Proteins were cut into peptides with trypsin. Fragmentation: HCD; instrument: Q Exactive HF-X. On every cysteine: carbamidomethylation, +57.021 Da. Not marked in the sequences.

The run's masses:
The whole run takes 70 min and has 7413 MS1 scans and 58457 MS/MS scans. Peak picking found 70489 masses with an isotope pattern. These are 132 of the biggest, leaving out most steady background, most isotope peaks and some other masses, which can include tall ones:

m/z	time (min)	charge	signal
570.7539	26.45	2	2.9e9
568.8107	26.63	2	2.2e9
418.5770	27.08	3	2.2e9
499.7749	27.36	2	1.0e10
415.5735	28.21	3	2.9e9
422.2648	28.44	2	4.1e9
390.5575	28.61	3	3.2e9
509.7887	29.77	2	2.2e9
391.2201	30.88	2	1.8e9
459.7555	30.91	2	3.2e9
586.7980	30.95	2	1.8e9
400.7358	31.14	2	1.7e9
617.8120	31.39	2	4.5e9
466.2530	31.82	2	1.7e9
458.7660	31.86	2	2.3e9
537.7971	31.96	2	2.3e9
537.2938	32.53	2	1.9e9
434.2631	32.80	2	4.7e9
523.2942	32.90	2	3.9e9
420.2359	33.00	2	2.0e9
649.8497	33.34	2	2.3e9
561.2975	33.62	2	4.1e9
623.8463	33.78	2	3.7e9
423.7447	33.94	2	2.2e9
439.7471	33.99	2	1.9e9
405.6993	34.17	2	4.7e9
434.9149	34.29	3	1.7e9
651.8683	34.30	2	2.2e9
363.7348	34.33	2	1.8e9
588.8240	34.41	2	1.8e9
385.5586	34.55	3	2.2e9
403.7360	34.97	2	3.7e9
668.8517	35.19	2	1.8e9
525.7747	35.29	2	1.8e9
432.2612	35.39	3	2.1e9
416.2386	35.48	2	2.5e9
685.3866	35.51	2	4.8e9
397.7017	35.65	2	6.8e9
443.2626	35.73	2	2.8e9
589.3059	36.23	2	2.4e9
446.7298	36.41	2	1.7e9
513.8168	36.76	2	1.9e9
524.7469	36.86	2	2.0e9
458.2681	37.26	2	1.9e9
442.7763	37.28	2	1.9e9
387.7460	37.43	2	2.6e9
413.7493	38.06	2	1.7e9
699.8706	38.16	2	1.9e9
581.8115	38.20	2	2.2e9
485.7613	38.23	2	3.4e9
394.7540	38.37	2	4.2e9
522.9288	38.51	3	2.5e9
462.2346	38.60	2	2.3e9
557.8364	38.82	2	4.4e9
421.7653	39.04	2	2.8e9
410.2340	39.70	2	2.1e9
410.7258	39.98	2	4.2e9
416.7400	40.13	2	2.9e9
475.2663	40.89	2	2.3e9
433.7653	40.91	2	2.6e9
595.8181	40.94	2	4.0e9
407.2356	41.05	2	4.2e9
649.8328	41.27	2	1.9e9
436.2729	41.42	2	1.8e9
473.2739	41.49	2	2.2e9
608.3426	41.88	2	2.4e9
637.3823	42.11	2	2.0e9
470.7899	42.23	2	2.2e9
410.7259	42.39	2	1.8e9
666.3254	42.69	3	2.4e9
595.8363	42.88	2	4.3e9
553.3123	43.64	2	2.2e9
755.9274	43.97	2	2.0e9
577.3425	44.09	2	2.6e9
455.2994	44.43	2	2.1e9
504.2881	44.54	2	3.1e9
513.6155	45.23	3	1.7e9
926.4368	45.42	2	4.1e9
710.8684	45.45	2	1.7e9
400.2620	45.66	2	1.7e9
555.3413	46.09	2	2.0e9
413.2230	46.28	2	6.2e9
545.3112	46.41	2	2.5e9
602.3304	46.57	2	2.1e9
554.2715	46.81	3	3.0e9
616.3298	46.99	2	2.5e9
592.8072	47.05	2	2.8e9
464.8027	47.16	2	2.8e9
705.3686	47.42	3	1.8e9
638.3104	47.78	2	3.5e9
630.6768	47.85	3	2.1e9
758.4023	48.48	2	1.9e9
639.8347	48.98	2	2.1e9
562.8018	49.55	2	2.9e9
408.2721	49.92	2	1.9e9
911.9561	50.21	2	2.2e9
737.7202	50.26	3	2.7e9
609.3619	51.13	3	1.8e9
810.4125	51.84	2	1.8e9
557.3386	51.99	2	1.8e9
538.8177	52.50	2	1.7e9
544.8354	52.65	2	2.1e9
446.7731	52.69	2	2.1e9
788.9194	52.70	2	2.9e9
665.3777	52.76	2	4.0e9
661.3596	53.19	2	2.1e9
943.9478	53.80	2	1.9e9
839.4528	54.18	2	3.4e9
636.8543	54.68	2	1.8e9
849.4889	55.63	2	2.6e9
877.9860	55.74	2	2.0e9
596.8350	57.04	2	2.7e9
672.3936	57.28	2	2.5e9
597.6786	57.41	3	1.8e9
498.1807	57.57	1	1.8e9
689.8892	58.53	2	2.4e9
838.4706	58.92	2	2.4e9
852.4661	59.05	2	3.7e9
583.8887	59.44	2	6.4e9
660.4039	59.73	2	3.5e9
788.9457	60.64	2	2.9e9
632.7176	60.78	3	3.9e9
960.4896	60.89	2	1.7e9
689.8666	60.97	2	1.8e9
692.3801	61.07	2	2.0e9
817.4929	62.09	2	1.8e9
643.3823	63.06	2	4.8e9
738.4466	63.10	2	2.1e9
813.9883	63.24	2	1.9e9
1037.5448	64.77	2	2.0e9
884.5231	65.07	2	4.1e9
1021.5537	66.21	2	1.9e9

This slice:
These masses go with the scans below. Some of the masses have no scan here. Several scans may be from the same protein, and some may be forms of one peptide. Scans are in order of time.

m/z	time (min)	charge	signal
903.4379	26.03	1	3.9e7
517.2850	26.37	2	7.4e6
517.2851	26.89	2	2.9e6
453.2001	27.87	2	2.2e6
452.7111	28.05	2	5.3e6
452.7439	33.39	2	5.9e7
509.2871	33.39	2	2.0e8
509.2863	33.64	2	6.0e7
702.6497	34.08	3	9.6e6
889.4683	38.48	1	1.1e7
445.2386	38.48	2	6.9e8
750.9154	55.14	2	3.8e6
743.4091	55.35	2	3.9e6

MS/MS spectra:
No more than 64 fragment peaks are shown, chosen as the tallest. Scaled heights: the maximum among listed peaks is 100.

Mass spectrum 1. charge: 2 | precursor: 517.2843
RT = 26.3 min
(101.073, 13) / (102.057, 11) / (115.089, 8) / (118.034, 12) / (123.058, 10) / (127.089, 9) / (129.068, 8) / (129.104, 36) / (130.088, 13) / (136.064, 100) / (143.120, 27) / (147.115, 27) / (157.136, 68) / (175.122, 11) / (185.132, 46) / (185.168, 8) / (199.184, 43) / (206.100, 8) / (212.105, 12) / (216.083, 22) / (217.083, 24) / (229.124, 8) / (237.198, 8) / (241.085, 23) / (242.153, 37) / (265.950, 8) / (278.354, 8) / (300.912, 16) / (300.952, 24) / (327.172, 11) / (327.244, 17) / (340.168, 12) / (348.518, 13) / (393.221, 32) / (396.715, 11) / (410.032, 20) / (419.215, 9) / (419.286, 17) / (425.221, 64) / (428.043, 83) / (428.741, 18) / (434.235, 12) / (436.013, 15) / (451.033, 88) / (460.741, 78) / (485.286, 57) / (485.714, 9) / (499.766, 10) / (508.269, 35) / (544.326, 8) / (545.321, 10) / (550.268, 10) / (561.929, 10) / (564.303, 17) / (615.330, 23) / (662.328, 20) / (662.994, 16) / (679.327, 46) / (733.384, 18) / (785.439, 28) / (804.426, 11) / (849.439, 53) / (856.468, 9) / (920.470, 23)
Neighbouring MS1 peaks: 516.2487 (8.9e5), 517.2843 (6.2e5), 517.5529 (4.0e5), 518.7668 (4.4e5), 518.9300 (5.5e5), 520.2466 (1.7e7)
Ions assigned: 147.115 = y1; 564.303 = y4; 679.327 = y5; 340.168 = y5^2; 396.715 = y6^2; 849.439 = y7; 425.221 = y7^2; 920.470 = y8; 460.741 = y8^2; 185.132 = b2; 242.153 = b3; 129.104 = y1-18; 130.088 = y1-17; 615.330 = y5-64; 785.439 = y7-64; 393.221 = y7-64^2; 428.741 = y8-64^2; 157.136 = a2; 485.286 = p-64^2
Peptide: LAGIDM[Oxidation]NRK (99%)

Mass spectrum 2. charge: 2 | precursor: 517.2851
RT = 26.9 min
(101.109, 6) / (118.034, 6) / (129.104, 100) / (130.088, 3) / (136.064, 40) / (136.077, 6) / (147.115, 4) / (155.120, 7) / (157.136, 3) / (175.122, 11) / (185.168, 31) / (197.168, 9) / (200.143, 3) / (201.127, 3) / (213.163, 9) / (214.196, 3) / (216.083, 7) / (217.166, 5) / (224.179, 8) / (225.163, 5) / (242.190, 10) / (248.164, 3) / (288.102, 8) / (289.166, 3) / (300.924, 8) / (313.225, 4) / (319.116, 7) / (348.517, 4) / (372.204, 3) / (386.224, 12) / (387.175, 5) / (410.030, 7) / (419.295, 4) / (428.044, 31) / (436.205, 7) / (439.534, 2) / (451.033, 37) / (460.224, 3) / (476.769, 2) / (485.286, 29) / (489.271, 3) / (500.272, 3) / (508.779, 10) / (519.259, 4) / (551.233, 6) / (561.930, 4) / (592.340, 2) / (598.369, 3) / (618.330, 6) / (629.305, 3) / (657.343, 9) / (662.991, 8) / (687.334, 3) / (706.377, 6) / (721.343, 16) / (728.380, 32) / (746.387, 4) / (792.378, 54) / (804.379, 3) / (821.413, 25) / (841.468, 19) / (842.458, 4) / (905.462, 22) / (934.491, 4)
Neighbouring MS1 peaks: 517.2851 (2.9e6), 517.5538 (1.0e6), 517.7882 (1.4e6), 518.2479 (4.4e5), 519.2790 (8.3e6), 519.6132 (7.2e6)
Ions assigned: 175.122 = y1; 289.166 = y2; 436.205 = y3; 551.233 = y4; 721.343 = y6; 792.378 = y7; 905.462 = y8; 242.190 = b2; 313.225 = b3; 598.369 = b6; 372.204 = y3-64; 657.343 = y6-64; 841.468 = y8-64; 224.179 = b2-18; 225.163 = b2-17; 728.380 = b7-17; 101.109 = a1; 214.196 = a2; 485.286 = p-64^2; 508.779 = p-17^2
Peptide: KLAGIDM[Oxidation]NR (99%)

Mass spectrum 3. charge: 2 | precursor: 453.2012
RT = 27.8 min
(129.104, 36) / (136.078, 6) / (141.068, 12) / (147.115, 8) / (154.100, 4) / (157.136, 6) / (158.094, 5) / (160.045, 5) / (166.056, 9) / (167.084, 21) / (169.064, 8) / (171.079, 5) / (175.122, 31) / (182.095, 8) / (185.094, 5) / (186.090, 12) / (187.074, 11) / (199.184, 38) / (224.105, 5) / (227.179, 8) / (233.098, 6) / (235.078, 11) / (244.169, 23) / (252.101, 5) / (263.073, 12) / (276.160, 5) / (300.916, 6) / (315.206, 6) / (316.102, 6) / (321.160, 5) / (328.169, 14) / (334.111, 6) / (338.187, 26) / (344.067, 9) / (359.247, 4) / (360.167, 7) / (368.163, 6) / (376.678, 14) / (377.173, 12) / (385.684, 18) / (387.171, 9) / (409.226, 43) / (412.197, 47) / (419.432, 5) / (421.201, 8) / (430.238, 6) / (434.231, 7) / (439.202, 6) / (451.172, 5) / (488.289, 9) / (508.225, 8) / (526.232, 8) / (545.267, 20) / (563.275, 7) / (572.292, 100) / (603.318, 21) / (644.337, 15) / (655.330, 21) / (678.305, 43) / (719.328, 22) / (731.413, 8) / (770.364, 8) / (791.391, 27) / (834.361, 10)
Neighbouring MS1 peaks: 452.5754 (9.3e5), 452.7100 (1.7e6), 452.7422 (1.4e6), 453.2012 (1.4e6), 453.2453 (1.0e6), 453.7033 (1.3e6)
Ions assigned: 175.122 = y1; 338.187 = y2; 409.226 = y3; 572.292 = y4; 719.328 = y5; 360.167 = y5^2; 834.361 = y6; 187.074 = b2; 334.111 = b3; 158.094 = y1-17; 321.160 = y2-17; 655.330 = y5-64; 328.169 = y5-64^2; 770.364 = y6-64; 169.064 = b2-18; 316.102 = b3-18; 421.201 = p-64^2; 136.078 = imm Y
Peptide: AN[Deamidated]M[Oxidation]YAYR (99%)

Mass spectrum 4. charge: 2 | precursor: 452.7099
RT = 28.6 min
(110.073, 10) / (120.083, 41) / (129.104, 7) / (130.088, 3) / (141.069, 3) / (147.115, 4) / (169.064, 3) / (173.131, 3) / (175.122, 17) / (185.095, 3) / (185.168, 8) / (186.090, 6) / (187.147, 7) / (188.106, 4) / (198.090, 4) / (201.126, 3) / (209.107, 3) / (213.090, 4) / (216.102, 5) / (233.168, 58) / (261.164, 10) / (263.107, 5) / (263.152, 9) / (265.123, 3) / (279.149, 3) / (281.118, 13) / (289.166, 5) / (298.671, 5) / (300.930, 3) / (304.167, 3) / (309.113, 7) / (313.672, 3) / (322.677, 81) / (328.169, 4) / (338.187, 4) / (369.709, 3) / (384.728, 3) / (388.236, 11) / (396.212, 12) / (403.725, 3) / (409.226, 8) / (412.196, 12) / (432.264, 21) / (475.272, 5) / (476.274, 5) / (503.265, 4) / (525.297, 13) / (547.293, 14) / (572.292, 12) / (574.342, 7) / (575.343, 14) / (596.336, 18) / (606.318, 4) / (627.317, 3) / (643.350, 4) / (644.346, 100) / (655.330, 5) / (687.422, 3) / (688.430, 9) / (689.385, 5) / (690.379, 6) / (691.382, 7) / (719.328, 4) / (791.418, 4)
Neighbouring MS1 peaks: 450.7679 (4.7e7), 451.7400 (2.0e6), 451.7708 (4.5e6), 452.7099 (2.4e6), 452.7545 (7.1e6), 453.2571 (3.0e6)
Relative to scan 3, this peptide measures about 0.98 Da lighter. Recurring here: that scan's y1, y2, y3, y4 and y5. Shifted by that mass: that scan's b2 to 186.090.
Ions assigned: 175.122 = y1; 338.187 = y2; 409.226 = y3; 572.292 = y4; 719.328 = y5; 186.090 = b2; 655.330 = y5-64; 169.064 = b2-17
Peptide: ANM[Oxidation]YAYR (90%)
Looks chimeric with: LFPDKER (2+), giving 261.164 = b2; 304.167 = y2; 432.264 = y3; 547.293 = y4; 644.346 = y5; 791.418 = y6

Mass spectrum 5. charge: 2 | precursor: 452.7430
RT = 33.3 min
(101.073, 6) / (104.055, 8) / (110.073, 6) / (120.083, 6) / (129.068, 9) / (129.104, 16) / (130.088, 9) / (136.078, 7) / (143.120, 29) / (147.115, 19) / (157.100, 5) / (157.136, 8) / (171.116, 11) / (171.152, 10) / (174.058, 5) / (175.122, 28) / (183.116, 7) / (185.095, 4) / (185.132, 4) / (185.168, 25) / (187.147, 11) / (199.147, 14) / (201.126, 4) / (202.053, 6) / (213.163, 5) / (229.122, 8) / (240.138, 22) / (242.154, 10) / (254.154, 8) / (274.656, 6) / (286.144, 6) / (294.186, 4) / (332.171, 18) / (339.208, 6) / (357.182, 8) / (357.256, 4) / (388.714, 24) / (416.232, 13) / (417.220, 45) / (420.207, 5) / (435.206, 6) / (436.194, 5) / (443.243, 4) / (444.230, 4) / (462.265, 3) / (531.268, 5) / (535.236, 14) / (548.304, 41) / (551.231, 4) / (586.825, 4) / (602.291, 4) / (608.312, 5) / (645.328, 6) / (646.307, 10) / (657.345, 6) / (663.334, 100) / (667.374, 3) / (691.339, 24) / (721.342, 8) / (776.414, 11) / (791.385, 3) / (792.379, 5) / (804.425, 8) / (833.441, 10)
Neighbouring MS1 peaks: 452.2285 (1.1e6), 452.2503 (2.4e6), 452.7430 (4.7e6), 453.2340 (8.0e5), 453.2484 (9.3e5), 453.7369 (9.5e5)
Ions assigned: 147.115 = y1; 548.304 = y4; 274.656 = y4^2; 663.334 = y5; 332.171 = y5^2; 776.414 = y6; 388.714 = y6^2; 833.441 = y7; 417.220 = y7^2; 129.068 = b2; 242.154 = b3; 357.182 = b4; 129.104 = y1-18; 130.088 = y1-17; 645.328 = y5-18; 646.307 = y5-17; 101.073 = a2; 444.230 = p-17^2; 143.120 = internal GI-28; 171.116 = internal GI; 201.126 = internal ID-28; 229.122 = internal ID; 286.144 = internal GID; 104.055 = imm M
Peptide: AGIDMNRK (98%)

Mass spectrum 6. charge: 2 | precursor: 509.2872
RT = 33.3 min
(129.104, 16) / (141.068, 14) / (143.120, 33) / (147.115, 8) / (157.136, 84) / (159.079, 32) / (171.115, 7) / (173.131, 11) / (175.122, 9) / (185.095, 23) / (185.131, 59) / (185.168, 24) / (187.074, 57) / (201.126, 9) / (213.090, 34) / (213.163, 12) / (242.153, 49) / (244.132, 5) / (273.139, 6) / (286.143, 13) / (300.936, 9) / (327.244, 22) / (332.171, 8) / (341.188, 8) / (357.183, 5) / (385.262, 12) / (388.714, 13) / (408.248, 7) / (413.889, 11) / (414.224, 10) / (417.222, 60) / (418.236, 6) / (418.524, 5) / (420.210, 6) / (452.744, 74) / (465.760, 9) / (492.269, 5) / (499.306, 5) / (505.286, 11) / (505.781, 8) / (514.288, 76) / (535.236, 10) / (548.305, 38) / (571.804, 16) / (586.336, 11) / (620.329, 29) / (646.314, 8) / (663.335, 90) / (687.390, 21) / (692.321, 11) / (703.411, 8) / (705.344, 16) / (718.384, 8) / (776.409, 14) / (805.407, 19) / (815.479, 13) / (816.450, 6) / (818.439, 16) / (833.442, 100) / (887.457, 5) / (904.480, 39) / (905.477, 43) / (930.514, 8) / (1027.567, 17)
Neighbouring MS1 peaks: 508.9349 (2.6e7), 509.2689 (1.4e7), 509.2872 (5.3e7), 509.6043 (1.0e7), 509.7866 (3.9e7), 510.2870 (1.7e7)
Relative to scan 1, this peptide measures about 15.99 Da lighter. Shared peaks include that scan's b2, b3 and y1. Shifted by that mass, divided by the ion's charge: scan 1's y4 to 548.305, y5 to 663.335, y5^2 to 332.171, y6^2 to 388.714, y7 to 833.442.
Ions assigned: 147.115 = y1; 548.305 = y4; 663.335 = y5; 332.171 = y5^2; 388.714 = y6^2; 833.442 = y7; 417.222 = y7^2; 904.480 = y8; 452.744 = y8^2; 185.131 = b2; 242.153 = b3; 129.104 = y1-18; 646.314 = y5-17; 887.457 = y8-17; 157.136 = a2; 143.120 = internal GI-28; 171.115 = internal GI; 357.183 = internal AGID; 905.477 = y8 iso1
Peptide: LAGIDMNRK (99%)
Looks chimeric with: GEVPDPDKTSNPIR (3+), giving 175.122 = y1; 187.074 = b2; 286.143 = b3; 385.262 = y3; 499.306 = y4; 586.336 = y5; 687.390 = y6; 930.514 = y8; 1027.567 = y9

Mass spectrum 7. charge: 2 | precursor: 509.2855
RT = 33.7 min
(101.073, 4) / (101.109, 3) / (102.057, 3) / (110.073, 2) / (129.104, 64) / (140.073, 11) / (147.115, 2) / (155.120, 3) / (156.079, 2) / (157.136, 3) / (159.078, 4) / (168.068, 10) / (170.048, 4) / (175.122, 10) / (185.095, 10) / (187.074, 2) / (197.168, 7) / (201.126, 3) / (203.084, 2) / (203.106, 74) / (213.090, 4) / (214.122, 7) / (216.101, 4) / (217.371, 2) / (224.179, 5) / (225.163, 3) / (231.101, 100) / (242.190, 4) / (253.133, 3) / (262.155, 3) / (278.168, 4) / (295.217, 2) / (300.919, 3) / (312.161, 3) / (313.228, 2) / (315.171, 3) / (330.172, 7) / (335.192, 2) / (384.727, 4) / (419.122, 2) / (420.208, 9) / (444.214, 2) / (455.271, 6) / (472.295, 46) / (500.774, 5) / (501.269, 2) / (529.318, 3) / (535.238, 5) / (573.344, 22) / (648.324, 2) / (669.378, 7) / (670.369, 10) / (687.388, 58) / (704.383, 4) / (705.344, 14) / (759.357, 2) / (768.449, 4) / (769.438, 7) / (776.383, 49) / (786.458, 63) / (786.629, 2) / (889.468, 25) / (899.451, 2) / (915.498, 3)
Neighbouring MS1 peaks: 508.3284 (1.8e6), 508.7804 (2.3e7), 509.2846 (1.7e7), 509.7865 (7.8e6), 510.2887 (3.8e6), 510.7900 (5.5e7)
Against scan 2, this peptide measures about 16.00 Da lighter. Recurring here: that scan's b2, b3 and y1. Shifted by that mass: that scan's y3 to 420.208, y4 to 535.238, y6 to 705.344, y7 to 776.383, y8 to 889.468.
Ions assigned: 175.122 = y1; 420.208 = y3; 535.238 = y4; 648.324 = y5; 705.344 = y6; 776.383 = y7; 889.468 = y8; 242.190 = b2; 313.228 = b3; 759.357 = y7-17; 224.179 = b2-18; 225.163 = b2-17; 295.217 = b3-18; 101.109 = a1; 500.774 = p-17^2
Peptide: KLAGIDMNR (99%)
Looks chimeric with: TEVNTPLSR (2+), giving 231.101 = b2; 262.155 = y2; 330.172 = b3; 444.214 = b4; 472.295 = y4; 573.344 = y5; 687.388 = y6; 786.458 = y7; 915.498 = y8

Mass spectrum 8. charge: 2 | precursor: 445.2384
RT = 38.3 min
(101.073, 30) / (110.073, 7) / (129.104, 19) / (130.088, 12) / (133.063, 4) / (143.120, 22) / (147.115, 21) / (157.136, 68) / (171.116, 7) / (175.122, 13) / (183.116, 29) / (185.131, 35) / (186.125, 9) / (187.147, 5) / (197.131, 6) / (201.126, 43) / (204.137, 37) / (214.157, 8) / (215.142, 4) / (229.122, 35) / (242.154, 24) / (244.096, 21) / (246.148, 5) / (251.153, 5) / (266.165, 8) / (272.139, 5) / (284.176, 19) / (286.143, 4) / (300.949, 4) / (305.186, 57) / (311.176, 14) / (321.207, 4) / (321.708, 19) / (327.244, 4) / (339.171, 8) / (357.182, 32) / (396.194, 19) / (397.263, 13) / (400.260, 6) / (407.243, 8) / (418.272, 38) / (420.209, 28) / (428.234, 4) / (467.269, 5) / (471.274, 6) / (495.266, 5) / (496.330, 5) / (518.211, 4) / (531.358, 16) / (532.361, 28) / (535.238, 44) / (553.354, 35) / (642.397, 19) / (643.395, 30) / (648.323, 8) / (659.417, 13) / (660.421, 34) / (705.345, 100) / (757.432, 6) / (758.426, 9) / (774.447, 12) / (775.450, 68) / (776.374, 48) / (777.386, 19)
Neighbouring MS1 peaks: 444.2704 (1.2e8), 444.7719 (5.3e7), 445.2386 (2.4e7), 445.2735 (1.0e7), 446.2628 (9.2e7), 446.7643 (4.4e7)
Against scan 7, this peptide measures about 128.09 Da lighter. The peaks in common include that scan's y1, y3, y4, y5 and y6. Shifted by that mass: that scan's b3 to 185.131 (b2 here).
Ions assigned: 175.122 = y1; 420.209 = y3; 535.238 = y4; 648.323 = y5; 705.345 = y6; 185.131 = b2; 242.154 = b3; 272.139 = y2-17; 518.211 = y4-17; 157.136 = a2; 214.157 = a3; 286.143 = internal GID; 357.182 = internal AGID
Peptide: LAGIDMNR (99%)

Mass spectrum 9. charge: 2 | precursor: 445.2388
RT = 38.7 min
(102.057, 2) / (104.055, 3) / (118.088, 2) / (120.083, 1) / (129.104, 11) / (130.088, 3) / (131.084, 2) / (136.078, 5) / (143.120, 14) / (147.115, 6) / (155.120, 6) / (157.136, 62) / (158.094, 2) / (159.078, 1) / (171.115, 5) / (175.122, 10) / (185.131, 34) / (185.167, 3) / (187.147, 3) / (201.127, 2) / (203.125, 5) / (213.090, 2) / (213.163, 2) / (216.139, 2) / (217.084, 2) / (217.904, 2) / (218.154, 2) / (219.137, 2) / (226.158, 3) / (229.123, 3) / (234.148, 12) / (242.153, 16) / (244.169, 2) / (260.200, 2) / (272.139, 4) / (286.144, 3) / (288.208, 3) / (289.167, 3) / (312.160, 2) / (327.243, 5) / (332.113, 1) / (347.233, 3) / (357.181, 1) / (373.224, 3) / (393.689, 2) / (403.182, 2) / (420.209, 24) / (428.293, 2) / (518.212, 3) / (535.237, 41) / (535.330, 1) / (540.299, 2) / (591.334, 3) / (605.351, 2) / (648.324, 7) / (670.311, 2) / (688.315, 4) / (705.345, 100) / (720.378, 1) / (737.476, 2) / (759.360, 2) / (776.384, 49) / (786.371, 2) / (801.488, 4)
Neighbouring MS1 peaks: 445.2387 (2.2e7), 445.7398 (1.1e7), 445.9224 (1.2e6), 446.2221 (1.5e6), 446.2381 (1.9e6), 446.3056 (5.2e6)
Same precursor as scan 8 and at about the same time. Shared peaks include scan 8's b2, b3, y1, y3, y4, y5 and y6.
Ions assigned: 175.122 = y1; 289.167 = y2; 420.209 = y3; 535.237 = y4; 648.324 = y5; 705.345 = y6; 776.384 = y7; 185.131 = b2; 242.153 = b3; 158.094 = y1-17; 272.139 = y2-17; 403.182 = y3-17; 518.212 = y4-17; 688.315 = y6-17; 759.360 = y7-17; 157.136 = a2; 143.120 = internal GI-28; 171.115 = internal GI; 201.127 = internal ID-28; 229.123 = internal ID; 286.144 = internal GID; 357.181 = internal AGID; 104.055 = imm M
Peptide: LAGIDMNR (99%)

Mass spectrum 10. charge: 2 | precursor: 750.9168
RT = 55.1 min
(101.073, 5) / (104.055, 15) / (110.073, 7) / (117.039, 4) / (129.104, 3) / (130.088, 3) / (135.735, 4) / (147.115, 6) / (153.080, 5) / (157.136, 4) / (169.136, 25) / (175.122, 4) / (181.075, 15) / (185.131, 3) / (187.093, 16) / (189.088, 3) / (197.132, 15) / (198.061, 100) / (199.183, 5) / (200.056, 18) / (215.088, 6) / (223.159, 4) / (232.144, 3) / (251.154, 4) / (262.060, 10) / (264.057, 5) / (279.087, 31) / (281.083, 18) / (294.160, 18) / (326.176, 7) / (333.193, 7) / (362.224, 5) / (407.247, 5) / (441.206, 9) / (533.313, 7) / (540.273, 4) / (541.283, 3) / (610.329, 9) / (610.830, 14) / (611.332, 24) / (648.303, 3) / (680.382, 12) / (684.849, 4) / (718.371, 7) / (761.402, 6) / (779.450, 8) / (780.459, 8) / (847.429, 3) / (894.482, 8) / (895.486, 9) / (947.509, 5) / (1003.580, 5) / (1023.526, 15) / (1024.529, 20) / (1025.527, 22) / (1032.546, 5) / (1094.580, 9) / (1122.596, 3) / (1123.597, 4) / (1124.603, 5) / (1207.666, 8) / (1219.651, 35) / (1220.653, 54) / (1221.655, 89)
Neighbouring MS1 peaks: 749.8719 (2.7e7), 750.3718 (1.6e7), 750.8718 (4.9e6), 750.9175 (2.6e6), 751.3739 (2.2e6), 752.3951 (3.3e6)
Ions assigned: 147.115 = y1; 761.402 = y7; 947.509 = y9; 1094.580 = y10; 1207.666 = y11; 181.075 = b1; 294.160 = b2; 407.247 = b3; 1124.603 = b10; 129.104 = y1-18; 130.088 = y1-17; 153.080 = a1; 101.073 = imm Q; 104.055 = imm M; 110.073 = imm H
Peptide: [Carbamyl]-HIIFSVANQAVMK (40%); else something else (60%)

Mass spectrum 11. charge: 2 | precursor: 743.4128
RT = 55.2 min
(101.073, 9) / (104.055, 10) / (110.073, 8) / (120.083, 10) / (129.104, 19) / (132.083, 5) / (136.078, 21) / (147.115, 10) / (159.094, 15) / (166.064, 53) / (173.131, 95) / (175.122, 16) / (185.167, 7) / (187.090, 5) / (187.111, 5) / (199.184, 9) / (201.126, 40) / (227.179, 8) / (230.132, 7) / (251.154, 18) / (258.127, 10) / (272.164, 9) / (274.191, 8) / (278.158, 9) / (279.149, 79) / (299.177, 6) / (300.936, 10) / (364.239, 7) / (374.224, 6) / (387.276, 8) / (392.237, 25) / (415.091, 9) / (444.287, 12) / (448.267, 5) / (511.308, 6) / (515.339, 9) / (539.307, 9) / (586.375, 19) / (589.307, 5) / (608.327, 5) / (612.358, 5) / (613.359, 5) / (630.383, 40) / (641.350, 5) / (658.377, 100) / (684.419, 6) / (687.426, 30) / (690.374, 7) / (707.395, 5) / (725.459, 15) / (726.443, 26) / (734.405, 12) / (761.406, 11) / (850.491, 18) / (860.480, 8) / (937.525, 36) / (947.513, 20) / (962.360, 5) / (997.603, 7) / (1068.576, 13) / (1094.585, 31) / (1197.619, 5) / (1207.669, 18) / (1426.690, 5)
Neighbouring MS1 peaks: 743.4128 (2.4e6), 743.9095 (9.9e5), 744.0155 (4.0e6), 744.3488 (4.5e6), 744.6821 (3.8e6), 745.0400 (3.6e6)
Ions assigned: 147.115 = y1; 278.158 = y2; 448.267 = y4; 690.374 = y6; 761.406 = y7; 860.480 = y8; 947.513 = y9; 1094.585 = y10; 1207.669 = y11; 166.064 = b1; 279.149 = b2; 392.237 = b3; 539.307 = b4; 129.104 = y1-18; 374.224 = b3-18; 608.327 = b5-18; 707.395 = b6-18; 251.154 = a2; 364.239 = a3; 511.308 = a4; 734.405 = p-18^2; 299.177 = internal QAV; 101.073 = imm Q; 104.055 = imm M; 110.073 = imm H; 120.083 = imm F
Peptide: [Formyl]-HIIFSVANQAVMK (85%); else something else (15%)

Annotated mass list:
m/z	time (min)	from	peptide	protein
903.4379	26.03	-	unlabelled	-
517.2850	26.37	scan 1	LAGIDM[Oxidation]NRK	rplT
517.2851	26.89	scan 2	KLAGIDM[Oxidation]NR	rplT
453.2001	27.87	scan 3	AN[Deamidated]M[Oxidation]YAYR	rplT
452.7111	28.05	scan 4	ANM[Oxidation]YAYR	rplT
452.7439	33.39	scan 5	AGIDMNRK	rplT
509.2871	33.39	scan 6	LAGIDMNRK	rplT
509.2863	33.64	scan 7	KLAGIDMNR	rplT
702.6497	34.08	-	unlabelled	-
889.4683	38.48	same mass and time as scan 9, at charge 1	LAGIDMNR	rplT
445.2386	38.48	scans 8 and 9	LAGIDMNR	rplT
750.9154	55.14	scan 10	[Carbamyl]-HIIFSVANQAVMK (only a guess)	rplT, if the peptide is right
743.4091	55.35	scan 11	[Formyl]-HIIFSVANQAVMK	rplT

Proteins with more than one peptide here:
- Scans 1, 2, 3, 4, 5, 6, 7, 8, 9 and 11: 6 peptides of Large ribosomal subunit protein bL20 (rplT, A0A1D2LY64). These scans cover residues 29-48 and 84-93 of its 119 residues. Scan 10 may belong here too.